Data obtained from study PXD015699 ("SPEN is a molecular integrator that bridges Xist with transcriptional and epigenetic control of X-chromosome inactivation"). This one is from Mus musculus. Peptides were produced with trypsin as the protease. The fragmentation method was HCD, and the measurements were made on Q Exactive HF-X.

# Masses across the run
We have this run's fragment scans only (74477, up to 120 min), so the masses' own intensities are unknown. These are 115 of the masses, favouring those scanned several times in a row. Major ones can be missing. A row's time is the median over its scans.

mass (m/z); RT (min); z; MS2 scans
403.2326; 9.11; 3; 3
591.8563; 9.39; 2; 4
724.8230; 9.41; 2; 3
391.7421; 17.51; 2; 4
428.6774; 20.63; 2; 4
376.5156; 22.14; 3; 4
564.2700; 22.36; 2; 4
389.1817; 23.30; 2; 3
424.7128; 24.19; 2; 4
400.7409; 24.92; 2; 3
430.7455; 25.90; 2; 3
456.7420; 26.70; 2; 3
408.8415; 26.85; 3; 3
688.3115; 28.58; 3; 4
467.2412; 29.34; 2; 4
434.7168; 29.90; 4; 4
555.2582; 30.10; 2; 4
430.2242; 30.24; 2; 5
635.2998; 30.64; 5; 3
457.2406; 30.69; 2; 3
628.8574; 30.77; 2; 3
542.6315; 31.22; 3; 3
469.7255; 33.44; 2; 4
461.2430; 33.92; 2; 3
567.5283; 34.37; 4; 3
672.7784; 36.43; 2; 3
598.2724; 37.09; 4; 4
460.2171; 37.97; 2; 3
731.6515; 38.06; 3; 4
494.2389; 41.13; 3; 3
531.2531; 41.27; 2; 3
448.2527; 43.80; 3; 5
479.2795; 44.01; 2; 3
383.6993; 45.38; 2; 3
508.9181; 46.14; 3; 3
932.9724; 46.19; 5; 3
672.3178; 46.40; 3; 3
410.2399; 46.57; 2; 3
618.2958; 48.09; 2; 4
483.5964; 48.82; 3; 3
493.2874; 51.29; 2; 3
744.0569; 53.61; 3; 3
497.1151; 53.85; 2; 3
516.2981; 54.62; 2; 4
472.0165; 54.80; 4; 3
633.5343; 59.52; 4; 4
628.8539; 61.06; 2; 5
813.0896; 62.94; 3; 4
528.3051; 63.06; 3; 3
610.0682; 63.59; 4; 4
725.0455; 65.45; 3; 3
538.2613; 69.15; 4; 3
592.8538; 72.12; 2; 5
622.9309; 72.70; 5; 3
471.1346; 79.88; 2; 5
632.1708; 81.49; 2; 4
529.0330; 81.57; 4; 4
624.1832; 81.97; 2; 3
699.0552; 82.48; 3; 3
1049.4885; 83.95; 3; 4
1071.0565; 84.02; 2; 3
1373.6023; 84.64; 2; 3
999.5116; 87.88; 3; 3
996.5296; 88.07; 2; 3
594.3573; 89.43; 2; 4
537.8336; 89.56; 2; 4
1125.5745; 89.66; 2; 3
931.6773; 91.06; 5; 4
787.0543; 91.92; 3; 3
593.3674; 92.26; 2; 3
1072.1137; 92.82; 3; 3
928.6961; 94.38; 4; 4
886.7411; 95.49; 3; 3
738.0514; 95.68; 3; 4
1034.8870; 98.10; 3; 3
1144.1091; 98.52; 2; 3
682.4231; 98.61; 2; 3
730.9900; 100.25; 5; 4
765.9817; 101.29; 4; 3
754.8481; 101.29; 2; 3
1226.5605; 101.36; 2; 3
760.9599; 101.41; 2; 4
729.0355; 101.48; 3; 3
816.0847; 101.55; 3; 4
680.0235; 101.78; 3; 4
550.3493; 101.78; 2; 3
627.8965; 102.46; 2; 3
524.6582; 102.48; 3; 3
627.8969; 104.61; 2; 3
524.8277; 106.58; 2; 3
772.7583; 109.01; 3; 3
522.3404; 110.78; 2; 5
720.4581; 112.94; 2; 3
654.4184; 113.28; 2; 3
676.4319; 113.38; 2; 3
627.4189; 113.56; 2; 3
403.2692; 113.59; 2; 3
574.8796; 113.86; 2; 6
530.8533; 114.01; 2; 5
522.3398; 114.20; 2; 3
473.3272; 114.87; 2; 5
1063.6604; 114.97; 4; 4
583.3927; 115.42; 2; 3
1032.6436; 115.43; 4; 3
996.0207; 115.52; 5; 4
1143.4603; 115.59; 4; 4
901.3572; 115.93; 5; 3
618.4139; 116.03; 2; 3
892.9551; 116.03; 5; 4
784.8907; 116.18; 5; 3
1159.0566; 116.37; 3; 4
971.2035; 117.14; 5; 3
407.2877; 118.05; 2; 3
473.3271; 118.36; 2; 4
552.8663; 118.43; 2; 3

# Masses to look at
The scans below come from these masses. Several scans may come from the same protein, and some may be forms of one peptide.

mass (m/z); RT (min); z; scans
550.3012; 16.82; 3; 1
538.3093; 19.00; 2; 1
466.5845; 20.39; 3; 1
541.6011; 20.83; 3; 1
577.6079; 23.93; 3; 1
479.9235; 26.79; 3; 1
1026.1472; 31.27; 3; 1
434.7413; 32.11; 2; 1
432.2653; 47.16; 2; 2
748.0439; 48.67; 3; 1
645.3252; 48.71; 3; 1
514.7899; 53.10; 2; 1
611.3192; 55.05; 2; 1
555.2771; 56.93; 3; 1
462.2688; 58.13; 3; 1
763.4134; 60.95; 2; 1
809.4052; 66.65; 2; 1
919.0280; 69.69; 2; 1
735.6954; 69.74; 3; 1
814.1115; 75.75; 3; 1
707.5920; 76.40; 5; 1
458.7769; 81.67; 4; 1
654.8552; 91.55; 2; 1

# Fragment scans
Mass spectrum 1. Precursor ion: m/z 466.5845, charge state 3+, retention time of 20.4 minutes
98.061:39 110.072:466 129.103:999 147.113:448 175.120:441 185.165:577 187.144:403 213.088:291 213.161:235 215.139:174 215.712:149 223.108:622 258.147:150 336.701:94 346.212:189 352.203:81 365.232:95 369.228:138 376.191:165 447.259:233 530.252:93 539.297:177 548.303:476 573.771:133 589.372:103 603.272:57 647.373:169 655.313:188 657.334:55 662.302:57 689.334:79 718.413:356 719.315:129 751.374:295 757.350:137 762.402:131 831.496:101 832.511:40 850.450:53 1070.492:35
Peak labels:
Imm-H	110.072
y_1-H2O	129.103
y_1	147.113
y_2-NH3	258.147
y_3	346.212
b_3	365.232
b_7²⁺	376.191
y_4	447.259
b_5	539.297
y_5	548.303
y_6	647.373
b_7	751.374
y_7	762.402
b_8	850.450
Candidate sequences:
#1 KHVSSPDVTTAQK, 0.99

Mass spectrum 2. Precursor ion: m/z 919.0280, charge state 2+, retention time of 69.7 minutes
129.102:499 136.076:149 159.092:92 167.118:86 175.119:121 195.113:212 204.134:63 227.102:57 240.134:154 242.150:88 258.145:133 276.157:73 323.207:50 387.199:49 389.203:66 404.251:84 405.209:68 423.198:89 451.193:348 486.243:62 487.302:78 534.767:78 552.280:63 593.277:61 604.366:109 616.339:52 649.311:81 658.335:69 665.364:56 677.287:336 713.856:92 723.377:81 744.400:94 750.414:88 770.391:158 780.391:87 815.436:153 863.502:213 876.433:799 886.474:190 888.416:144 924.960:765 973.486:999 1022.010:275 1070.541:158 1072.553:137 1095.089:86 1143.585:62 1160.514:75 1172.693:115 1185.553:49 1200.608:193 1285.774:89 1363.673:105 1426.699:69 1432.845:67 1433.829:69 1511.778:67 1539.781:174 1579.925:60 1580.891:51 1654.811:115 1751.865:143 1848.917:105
Peak labels:
y_1-H2O	129.102
b_2-H2O	240.134
b_2	258.145
y_2	276.157
b_3-H2O	387.199
y_3	404.251
b_3	405.209
b_4	552.280
y_5	604.366
b_5	665.364
b_6	780.391
y_10	1172.693
y_11	1285.774
y_12	1432.845
b_12	1433.829
y_13	1579.925
Candidate sequences:
#1 KEFFLDVQILSLKEK, 0.90

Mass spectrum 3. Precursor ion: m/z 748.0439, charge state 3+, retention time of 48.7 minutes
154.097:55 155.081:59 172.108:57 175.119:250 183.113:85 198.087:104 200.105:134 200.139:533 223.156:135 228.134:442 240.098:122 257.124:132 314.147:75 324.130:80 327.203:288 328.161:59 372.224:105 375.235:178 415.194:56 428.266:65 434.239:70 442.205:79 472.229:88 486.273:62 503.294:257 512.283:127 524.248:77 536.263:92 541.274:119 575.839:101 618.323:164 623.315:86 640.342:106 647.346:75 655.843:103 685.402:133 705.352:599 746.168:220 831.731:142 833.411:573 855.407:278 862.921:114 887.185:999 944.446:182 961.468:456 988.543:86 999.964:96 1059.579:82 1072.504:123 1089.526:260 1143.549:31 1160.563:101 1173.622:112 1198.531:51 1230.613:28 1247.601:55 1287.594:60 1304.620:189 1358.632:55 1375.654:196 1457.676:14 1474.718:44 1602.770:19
Peak labels:
internal-AQ-CO	172.108
y_1	175.119
internal-AQ	200.105
a_2	200.139
b_2	228.134
internal-QQ	257.124
internal-NAQ	314.147
b_3	327.203
internal-AQQ	328.161
y_3	375.235
internal-SAQQ	415.194
internal-NAQQ	442.205
y_8-H2O²⁺	472.229
y_4	503.294
b_5	512.283
y_9-H2O²⁺	536.263
y_5	618.323
b_6-NH3	623.315
b_6	640.342
y_6	705.352
y_7	833.411
y_8-NH3	944.446
y_8	961.468
y_9-NH3	1072.504
y_9	1089.526
y_10-NH3	1143.549
y_10	1160.563
y_11	1247.601
y_12-NH3	1287.594
y_12	1304.620
y_13-NH3	1358.632
y_13	1375.654
y_14	1474.718
y_15	1602.770
Candidate sequences:
#1 NLVNAQQVAGSAQQQSDQSIR, 0.99

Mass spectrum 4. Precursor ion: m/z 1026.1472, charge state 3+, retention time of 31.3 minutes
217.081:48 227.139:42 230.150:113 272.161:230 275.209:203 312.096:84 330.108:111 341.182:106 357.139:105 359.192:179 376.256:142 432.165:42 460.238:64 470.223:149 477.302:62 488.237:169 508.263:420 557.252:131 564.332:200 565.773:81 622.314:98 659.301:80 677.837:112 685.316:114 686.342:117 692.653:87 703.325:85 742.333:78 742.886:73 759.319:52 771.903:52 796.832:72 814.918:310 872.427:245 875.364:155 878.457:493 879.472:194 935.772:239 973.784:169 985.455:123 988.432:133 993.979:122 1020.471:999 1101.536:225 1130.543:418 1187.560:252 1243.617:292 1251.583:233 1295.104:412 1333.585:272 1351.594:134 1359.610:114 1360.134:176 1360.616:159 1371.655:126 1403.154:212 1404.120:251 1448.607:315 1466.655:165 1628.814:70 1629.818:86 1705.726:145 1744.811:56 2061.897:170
Peak labels:
internal-SE	217.081
y_4-H2O²⁺	230.150
b_3	272.161
y_2	275.209
b_4-H2O	341.182
b_4	359.192
y_3	376.256
a_5	460.238
b_5-H2O	470.223
y_4	477.302
b_5	488.237
y_9²⁺	508.263
b_6-H2O	557.252
y_5	564.332
y_10²⁺	565.773
y_11²⁺	622.314
y_12-NH3²⁺	677.837
b_8-H2O	685.316
y_12²⁺	686.342
b_8	703.325
b_9-H2O	742.333
y_13²⁺	742.886
b_16-H2O²⁺	759.319
b_17²⁺	796.832
y_15²⁺	814.918
y_16²⁺	872.427
b_10	875.364
y_8	878.457
b_11-H2O	985.455
y_18²⁺	993.979
precursor-NH3³⁺	1020.471
y_20²⁺	1101.536
y_10	1130.543
y_22²⁺	1187.560
y_11	1243.617
y_24²⁺	1251.583
y_25²⁺	1295.104
b_14	1333.585
y_26²⁺	1359.610
y_27²⁺	1403.154
b_15	1448.607
y_15	1628.814
y_15 isotope	1629.818
b_18	1705.726
b_21	2061.897
Candidate sequences:
#1 TGLSESGAGDKSQDDSGLQLDHGQESTTKK, 0.99

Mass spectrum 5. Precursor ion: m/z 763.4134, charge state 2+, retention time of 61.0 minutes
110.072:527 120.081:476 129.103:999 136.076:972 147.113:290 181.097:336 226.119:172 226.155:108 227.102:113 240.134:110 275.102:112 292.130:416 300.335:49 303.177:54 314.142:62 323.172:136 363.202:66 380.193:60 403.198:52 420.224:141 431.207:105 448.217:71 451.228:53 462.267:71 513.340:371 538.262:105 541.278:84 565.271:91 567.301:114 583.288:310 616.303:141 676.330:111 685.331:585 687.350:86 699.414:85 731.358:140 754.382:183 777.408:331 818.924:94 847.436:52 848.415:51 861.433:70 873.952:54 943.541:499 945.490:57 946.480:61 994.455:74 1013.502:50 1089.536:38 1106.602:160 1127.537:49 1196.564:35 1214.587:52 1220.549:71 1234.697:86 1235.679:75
Peak labels:
Imm-F	120.081
y_1-H2O	129.103
Imm-Y	136.076
y_1	147.113
b_2-NH3	275.102
b_2	292.130
b_3-NH3	403.198
b_3	420.224
internal-PFW	431.207
y_5	513.340
b_4-H2O	565.271
b_4	583.288
y_6	699.414
y_8	943.541
y_9	1106.602
y_10	1234.697
Candidate sequences:
#1 YQKYPFWPAVVK, 0.99

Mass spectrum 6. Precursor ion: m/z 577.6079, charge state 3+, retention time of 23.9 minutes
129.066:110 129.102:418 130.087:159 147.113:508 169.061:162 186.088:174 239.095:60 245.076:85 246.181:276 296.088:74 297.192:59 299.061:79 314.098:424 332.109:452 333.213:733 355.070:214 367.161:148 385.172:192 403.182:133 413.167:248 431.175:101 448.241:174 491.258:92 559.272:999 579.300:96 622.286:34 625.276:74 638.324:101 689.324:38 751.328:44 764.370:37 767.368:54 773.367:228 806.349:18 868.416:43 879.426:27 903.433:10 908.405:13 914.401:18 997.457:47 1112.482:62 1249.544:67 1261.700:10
Peak labels:
b_2-NH3	169.061
b_2	186.088
y_4	491.258
y_10²⁺	625.276
y_5	638.324
y_11²⁺	689.324
y_13-H2O²⁺	764.370
y_6	767.368
y_13²⁺	773.367
y_7	868.416
y_8	997.457
y_9	1112.482
y_10	1249.544
Candidate sequences:
#1 GQPAKHDETEFTSQR, 0.99

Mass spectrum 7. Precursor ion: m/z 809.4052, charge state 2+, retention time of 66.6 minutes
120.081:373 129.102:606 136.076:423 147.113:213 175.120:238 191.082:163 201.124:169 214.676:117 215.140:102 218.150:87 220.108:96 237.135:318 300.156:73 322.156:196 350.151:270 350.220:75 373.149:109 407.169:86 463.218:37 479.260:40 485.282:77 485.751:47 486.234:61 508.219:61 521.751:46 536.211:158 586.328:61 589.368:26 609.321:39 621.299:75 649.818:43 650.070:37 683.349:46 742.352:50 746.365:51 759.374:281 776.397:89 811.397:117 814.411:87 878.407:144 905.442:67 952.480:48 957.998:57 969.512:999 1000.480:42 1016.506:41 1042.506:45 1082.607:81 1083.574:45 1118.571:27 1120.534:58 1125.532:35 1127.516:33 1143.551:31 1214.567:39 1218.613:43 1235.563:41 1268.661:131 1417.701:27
Peak labels:
Imm-Y	136.076
y_1	175.120
internal-GEI	300.156
a_2	322.156
b_2	350.151
internal-WGE	373.149
b_3	407.169
internal-WGEI	486.234
a_4	508.219
b_4	536.211
y_7-NH3	742.352
y_7	759.374
y_9-NH3	952.480
y_9	969.512
y_10	1082.607
y_12	1268.661
Candidate sequences:
#1 YWGEIPIPSGQTNR, 0.99

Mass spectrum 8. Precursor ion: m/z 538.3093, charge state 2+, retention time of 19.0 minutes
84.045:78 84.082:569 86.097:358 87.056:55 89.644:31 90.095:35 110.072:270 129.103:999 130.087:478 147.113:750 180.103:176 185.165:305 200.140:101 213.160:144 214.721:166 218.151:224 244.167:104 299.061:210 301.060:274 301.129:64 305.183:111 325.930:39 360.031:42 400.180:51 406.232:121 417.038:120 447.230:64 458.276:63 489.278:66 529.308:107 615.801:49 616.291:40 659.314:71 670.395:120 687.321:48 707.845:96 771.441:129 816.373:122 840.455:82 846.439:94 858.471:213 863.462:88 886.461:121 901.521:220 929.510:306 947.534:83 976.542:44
Peak labels:
Imm-E-H2O	84.045
Imm-K-NH3	84.082
Imm-L/I	86.097
y_1-H2O	129.103
y_1-NH3	130.087
y_1	147.113
a_2	185.165
y_2-H2O	200.140
b_2	213.160
y_2	218.151
y_3	305.183
y_4	406.232
precursor-H2O²⁺	529.308
b_6	670.395
b_7	771.441
b_8-H2O	840.455
y_8-NH3	846.439
b_8	858.471
y_8	863.462
b_9	929.510
y_9	976.542
Candidate sequences:
#1 VLARTETSAK, 0.99

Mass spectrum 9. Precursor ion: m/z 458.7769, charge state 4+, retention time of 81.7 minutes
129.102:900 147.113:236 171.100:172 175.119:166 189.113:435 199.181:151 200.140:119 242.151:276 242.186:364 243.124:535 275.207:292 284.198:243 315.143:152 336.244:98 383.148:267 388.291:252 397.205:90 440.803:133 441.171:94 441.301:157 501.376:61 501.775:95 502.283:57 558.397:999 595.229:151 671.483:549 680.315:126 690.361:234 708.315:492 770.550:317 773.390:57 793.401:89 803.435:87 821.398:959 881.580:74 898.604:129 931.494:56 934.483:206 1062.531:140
Peak labels:
y_1-H2O	129.102
y_1	147.113
internal-IQ	242.151
internal-LK	242.186
y_2	275.207
internal-LGI	284.198
y_6²⁺	336.244
b_3	383.148
y_3	388.291
y_4	501.376
y_5	558.397
b_5	595.229
y_6	671.483
a_6	680.315
b_6	708.315
y_7	770.550
a_7	793.401
b_7	821.398
y_8-NH3	881.580
y_8	898.604
b_8	934.483
b_9	1062.531
Candidate sequences:
#1 MNHPDLLIQVLGILKK, 0.99

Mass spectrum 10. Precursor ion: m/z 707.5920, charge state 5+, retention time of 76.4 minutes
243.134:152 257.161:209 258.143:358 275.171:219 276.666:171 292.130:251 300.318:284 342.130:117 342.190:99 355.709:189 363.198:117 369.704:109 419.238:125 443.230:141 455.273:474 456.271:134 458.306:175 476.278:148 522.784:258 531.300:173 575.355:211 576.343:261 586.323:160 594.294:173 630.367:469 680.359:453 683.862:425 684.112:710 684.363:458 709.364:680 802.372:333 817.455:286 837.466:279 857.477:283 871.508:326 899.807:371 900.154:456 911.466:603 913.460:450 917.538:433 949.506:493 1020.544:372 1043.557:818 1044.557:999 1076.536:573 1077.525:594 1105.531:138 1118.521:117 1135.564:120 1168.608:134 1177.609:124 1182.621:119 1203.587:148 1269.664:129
Peak labels:
y_2-H2O	257.161
y_2-NH3	258.143
y_2	275.171
b_5²⁺	276.666
b_3	342.190
b_6²⁺	369.704
b_7²⁺	419.238
b_4	455.273
y_5	576.343
b_17³⁺	680.359
b_7	837.466
y_23³⁺	899.807
b_23³⁺	911.466
y_8	917.538
b_8-NH3	949.506
y_10	1182.621
y_11	1269.664
Candidate sequences:
#1 ARNLPWVEKYRPQTLADLISHQDILSTIQK, 0.90

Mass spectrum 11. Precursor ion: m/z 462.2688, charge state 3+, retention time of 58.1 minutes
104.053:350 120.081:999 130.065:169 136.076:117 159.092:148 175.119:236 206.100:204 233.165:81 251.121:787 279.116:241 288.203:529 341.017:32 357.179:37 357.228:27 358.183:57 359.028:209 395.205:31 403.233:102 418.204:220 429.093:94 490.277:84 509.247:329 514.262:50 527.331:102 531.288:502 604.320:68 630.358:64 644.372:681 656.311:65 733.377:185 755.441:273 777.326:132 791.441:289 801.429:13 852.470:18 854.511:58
Peak labels:
y_1	175.119
internal-LNE	357.179
b_3	357.228
y_3	418.204
y_4-NH3	514.262
b_5	527.331
y_4	531.288
y_5	630.358
b_7	755.441
b_8	854.511
Candidate sequences:
#1 SLRVALDVLNER, 0.99

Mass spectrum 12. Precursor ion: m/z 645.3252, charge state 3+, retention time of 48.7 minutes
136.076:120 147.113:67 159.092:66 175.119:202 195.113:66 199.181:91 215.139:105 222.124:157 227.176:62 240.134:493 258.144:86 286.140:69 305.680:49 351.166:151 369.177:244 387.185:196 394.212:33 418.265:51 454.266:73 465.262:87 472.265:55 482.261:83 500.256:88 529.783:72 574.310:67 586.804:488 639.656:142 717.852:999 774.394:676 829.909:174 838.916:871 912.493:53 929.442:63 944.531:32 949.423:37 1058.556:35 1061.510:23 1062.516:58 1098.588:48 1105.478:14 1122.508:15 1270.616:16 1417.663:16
Peak labels:
y_1	175.119
internal-LL-CO	199.181
internal-LL	227.176
b_2-H2O	240.134
b_2	258.144
b_3-H2O	369.177
b_3	387.185
y_7²⁺	465.262
b_4-H2O	482.261
y_8²⁺	529.783
y_4	574.310
y_9²⁺	586.804
precursor-NH3³⁺	639.656
y_11²⁺	717.852
y_12²⁺	774.394
y_13-H2O²⁺	829.909
y_13²⁺	838.916
y_7-NH3	912.493
y_8	1058.556
y_11-NH3	1417.663
Candidate sequences:
#1 EKEIFDNELLEERNR, 0.99

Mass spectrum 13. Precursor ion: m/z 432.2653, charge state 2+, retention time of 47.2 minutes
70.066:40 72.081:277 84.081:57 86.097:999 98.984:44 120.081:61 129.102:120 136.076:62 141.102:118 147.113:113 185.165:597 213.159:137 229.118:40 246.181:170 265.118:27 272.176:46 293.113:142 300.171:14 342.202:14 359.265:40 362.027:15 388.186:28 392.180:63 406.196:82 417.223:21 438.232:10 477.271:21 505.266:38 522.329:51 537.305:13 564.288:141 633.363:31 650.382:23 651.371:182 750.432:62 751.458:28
Peak labels:
Imm-V	72.081
Imm-K-NH3	84.081
Imm-L/I	86.097
y_1-H2O	129.102
Imm-Y	136.076
y_1	147.113
a_2	185.165
b_2	213.159
internal-VE	229.118
y_2	246.181
internal-EY-CO	265.118
internal-EY	293.113
b_3	342.202
y_3	359.265
internal-EYI-H2O	388.186
internal-VEY	392.180
internal-EYI	406.196
a_4	477.271
b_4	505.266
y_4	522.329
y_5-H2O	633.363
y_5	651.371
y_6	750.432
Candidate sequences:
#1 LVEYIVK, 0.99

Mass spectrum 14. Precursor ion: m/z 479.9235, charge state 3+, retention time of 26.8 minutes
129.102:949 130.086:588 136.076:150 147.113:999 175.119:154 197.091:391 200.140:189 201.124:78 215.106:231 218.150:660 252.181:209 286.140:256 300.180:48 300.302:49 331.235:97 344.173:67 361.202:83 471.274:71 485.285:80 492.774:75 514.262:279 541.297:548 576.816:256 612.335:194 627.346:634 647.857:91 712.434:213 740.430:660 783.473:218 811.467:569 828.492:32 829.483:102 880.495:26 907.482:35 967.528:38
Peak labels:
y_1	175.119
b_2-H2O	197.091
b_2	215.106
b_3	286.140
y_5	485.285
y_9²⁺	492.774
y_10²⁺	541.297
y_11²⁺	576.816
y_12²⁺	612.335
y_13²⁺	647.857
Candidate sequences:
#1 (+42.01)-TAAAPSQQRPAAAR, 0.99

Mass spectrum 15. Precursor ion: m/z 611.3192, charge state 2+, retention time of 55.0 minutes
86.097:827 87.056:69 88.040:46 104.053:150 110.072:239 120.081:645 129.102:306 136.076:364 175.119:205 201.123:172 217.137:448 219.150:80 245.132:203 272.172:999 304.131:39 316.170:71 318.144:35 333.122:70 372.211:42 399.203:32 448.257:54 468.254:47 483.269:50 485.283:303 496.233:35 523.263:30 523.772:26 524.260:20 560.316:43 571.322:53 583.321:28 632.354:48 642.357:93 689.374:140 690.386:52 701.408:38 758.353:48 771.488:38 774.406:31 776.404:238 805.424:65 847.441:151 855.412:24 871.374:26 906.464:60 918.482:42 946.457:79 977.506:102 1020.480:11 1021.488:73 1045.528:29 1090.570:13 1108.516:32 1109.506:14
Peak labels:
Imm-L/I	86.097
Imm-D	88.040
Imm-M	104.053
Imm-Y	136.076
y_1	175.119
a_2	217.137
b_2	245.132
y_2	272.172
b_3	316.170
b_4-H2O	399.203
y_5	571.322
y_6	642.357
y_7	805.424
y_8	906.464
y_9	977.506
Candidate sequences:
#1 MLATYAAIDPR, 0.99

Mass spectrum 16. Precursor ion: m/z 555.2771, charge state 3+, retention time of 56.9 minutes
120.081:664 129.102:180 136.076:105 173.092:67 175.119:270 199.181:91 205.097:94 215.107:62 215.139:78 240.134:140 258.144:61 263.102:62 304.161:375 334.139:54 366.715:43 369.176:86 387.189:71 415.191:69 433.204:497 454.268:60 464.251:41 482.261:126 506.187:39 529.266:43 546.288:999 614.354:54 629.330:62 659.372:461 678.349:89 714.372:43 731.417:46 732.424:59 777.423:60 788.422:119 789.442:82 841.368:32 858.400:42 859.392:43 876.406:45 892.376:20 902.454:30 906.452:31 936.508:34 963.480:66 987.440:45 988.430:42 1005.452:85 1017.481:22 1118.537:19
Against scan 12, the neutral mass is about 270.14 Da lighter. Recurring here: that scan's b_2, b_3 and y_1. Shifted by that mass: that scan's y_4 to 304.161 (y_2 here), y_8 to 788.422 (y_6 here).
Peak labels:
Imm-F	120.081
y_1	175.119
b_2-H2O	240.134
b_2	258.144
internal-FD	263.102
y_2	304.161
b_3-H2O	369.176
b_3	387.189
y_3-H2O	415.191
y_3	433.204
b_4-H2O	482.261
internal-FDNE	506.187
y_4-NH3	529.266
y_4	546.288
b_5-H2O	629.330
y_5	659.372
y_6	788.422
b_7-H2O	858.400
b_7	876.406
y_7	902.454
b_8-H2O	987.440
b_8-NH3	988.430
b_8	1005.452
y_8	1017.481
b_9	1118.537
Candidate sequences:
#1 EKEIFDNELLEER, 0.99

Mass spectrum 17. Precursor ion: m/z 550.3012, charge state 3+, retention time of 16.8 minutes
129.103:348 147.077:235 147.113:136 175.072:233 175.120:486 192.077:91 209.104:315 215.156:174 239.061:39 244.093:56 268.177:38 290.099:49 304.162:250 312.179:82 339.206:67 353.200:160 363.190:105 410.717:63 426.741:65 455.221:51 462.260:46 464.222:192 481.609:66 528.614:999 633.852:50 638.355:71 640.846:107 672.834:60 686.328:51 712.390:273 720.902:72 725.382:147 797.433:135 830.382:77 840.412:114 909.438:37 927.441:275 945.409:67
Peak labels:
y_1	175.120
b_2	209.104
b_7²⁺	426.741
b_4	462.260
y_13-NH3²⁺	712.390
y_13²⁺	720.902
y_8	797.433
Candidate sequences:
#1 AHPRHPRPAAQPSAR, 0.90
Likely interfering peptide: SSSDSFKSEK (2+), giving y_1 147.113, b_2 175.072, y_3 363.190, y_5 638.355, y_6 725.382, y_7 840.412, y_8 927.441

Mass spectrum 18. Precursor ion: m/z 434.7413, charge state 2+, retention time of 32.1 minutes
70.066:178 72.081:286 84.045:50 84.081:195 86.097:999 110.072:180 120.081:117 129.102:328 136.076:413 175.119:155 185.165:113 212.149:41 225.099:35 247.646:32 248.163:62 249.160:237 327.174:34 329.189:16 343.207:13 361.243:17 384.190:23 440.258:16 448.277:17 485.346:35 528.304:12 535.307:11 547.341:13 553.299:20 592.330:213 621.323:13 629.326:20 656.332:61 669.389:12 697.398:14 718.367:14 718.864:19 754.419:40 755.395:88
Peak labels:
Imm-K-NH3	84.081
Imm-L/I	86.097
y_1-H2O	129.102
Imm-Y	136.076
y_2	248.163
a_2	249.160
y_3	361.243
y_4	448.277
y_5	535.307
y_6	592.330
b_6	621.323
y_7	755.395
Candidate sequences:
#1 LYGSSLTK, 0.99

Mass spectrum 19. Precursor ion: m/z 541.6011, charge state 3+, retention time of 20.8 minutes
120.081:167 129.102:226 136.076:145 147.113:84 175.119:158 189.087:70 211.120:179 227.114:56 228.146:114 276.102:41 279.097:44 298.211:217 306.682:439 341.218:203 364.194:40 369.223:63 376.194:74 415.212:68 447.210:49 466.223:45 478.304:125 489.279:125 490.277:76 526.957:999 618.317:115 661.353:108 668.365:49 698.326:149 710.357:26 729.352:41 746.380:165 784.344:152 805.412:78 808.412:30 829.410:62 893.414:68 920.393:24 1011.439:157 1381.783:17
Peak labels:
y_1	175.119
b_2-NH3	211.120
b_2	228.146
y_5²⁺	306.682
y_6²⁺	364.194
y_3	369.223
y_12²⁺	698.326
y_6-NH3	710.357
b_9	1011.439
Candidate sequences:
#1 ARPPEESEDSRPPR, 0.90

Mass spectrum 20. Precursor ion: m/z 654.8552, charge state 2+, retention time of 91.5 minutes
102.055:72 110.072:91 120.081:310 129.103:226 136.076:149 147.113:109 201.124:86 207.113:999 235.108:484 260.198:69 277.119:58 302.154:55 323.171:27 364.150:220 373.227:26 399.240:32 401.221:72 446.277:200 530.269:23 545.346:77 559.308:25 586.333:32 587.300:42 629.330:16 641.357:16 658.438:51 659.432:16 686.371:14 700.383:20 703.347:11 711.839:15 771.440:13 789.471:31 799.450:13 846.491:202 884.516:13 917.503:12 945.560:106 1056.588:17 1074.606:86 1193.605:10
Peak labels:
Imm-E	102.055
Imm-F	120.081
y_1-H2O	129.103
y_1	147.113
a_2	207.113
b_2	235.108
y_2	260.198
internal-FE	277.119
internal-GML	302.154
b_3	364.150
internal-LVW	399.240
internal-VGML	401.221
y_3	446.277
y_4	545.346
y_6	789.471
y_7	846.491
y_8	945.560
y_9-H2O	1056.588
y_9	1074.606
Candidate sequences:
#1 SFEVGMLVWLK, 0.99

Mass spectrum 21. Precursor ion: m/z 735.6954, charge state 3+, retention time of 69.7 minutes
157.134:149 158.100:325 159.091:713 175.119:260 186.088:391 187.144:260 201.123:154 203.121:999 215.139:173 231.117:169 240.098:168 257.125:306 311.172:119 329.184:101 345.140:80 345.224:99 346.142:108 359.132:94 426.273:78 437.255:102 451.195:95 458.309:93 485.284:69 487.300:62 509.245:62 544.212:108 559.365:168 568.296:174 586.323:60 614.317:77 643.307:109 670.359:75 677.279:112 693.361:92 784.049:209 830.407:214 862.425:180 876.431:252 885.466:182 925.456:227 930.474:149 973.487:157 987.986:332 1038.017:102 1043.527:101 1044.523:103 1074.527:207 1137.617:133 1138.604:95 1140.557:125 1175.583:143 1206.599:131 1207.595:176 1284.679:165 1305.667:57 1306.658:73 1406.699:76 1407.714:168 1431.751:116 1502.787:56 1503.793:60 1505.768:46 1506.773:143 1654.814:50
Peak labels:
Imm-W	159.091
a_2	203.121
b_2	231.117
b_3	346.142
y_15²⁺	930.474
y_16²⁺	987.986
y_9	1137.617
y_10	1284.679
y_11	1431.751
y_12	1502.787
y_12 isotope	1503.793
Candidate sequences:
#1 MVDGWNAFFFDKTEELKK, 0.90

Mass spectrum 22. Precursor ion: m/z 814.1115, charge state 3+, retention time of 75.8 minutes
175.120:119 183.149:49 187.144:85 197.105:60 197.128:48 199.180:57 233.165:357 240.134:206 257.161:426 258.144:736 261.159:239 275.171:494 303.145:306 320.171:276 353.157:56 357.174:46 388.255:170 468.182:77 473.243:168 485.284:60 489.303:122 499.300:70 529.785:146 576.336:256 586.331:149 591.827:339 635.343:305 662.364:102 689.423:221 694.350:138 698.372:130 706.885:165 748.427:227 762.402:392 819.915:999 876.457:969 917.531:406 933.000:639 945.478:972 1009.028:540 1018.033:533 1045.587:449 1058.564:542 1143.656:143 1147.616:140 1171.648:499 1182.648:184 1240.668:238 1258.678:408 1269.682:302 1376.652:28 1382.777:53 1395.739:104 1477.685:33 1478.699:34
Compared with scan 10, this peptide measures about 1093.61 Da lighter. Recurring here: that scan's y_2, y_5, y_8 and y_11.
Peak labels:
y_2-H2O	257.161
y_2-NH3	258.144
y_2	275.171
b_2-NH3	303.145
b_2	320.171
internal-SHQ	353.157
internal-QDI	357.174
y_3	388.255
internal-SHQD	468.182
b_8²⁺	473.243
y_4	489.303
b_9²⁺	529.785
y_5	576.336
b_10²⁺	586.331
y_10²⁺	591.827
y_11²⁺	635.343
y_6	689.423
b_12²⁺	698.372
y_13²⁺	748.427
b_13²⁺	762.402
b_14²⁺	819.915
b_15²⁺	876.457
y_8	917.531
b_16²⁺	933.000
b_8	945.478
b_18-H2O²⁺	1018.033
y_9	1045.587
b_9	1058.564
a_10	1143.656
b_20²⁺	1147.616
b_10	1171.648
y_10	1182.648
b_11-H2O	1240.668
b_11	1258.678
y_11	1269.682
b_12	1395.739
Candidate sequences:
#1 YRPQTLADLISHQDILSTIQK, 0.99

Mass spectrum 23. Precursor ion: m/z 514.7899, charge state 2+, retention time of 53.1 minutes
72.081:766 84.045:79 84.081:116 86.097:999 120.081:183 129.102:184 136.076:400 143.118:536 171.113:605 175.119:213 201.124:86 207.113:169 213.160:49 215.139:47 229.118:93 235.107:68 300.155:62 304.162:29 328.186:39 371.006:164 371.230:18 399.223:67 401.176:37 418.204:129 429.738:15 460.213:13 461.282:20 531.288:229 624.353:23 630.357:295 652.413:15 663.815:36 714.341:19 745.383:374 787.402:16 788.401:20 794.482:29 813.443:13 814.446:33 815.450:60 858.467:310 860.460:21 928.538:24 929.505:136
Against scan 11, the neutral mass is about 356.22 Da lighter. The peaks in common include that scan's y_1, y_3, y_4 and y_5. Shifted by that mass: scan 11's b_5 to 171.113 (b_2 here), b_7 to 399.223 (b_4 here).
Peak labels:
Imm-V	72.081
Imm-E-H2O	84.045
Imm-L/I	86.097
a_2	143.118
b_2	171.113
y_1	175.119
internal-LD-CO	201.124
internal-VL	213.160
internal-LD	229.118
internal-ALD	300.155
y_2	304.162
internal-LDV	328.186
a_4	371.230
b_4	399.223
y_3-NH3	401.176
y_3	418.204
y_7²⁺	429.738
y_4	531.288
y_5	630.357
y_6	745.383
y_7	858.467
y_8	929.505
Candidate sequences:
#1 VALDVLNER, 0.99

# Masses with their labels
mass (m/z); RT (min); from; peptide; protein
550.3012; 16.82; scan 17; AHPRHPRPAAQPSAR; Mtch1
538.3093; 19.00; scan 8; VLARTETSAK; Pwwp3a
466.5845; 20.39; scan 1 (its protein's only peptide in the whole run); KHVSSPDVTTAQK; Tdp1 (rests on one peptide)
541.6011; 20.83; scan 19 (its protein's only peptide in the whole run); ARPPEESEDSRPPR; Kmt2d (rests on one peptide)
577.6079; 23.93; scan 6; GQPAKHDETEFTSQR; Tut4
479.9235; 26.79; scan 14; (+42.01)-TAAAPSQQRPAAAR; Rfc5
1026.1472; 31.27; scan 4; TGLSESGAGDKSQDDSGLQLDHGQESTTKK; Pwwp3a
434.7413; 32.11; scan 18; LYGSSLTK; Tut4
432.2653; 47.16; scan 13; LVEYIVK; Pwwp3a
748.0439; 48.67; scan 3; NLVNAQQVAGSAQQQSDQSIR; Tut4
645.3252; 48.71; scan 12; EKEIFDNELLEERNR; Pwwp3a
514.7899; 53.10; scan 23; VALDVLNER; Pwwp3a
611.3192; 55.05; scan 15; MLATYAAIDPR; Tut4
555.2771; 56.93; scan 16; EKEIFDNELLEER; Pwwp3a
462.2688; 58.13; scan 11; SLRVALDVLNER; Pwwp3a
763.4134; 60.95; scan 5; YQKYPFWPAVVK; Pwwp3a
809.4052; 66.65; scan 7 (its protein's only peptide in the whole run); YWGEIPIPSGQTNR; Supt7l (rests on one peptide)
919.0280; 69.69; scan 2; KEFFLDVQILSLKEK; Pwwp3a
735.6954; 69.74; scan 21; MVDGWNAFFFDKTEELKK; Tut4
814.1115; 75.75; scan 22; YRPQTLADLISHQDILSTIQK; Rfc5
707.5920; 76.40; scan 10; ARNLPWVEKYRPQTLADLISHQDILSTIQK; Rfc5
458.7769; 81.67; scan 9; MNHPDLLIQVLGILKK; Tut4
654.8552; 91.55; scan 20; SFEVGMLVWLK; Pwwp3a

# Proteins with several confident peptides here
- Scans 2, 4, 5, 8, 11, 12, 13, 16, 20 and 23: 10 peptides of PWWP domain-containing DNA repair factor 3A (Pwwp3a, Q6DID5). These scans cover residues 20-29, 34-48, 90-101, 182-211, 380-402, 547-553 and 665-679 of its 682 residues.
- Scans 3, 6, 9, 15, 18 and 21: 6 peptides of Terminal uridylyltransferase 4 (Tut4, B2RX14). These scans cover residues 418-425, 443-458, 780-794, 1101-1111, 1173-1190 and 1394-1414 of its 1644 residues.
- Scans 10, 14 and 22: 3 peptides of Replication factor C subunit 5 (Rfc5, Q9D0F6). These scans cover residues 2-45 of its 339 residues.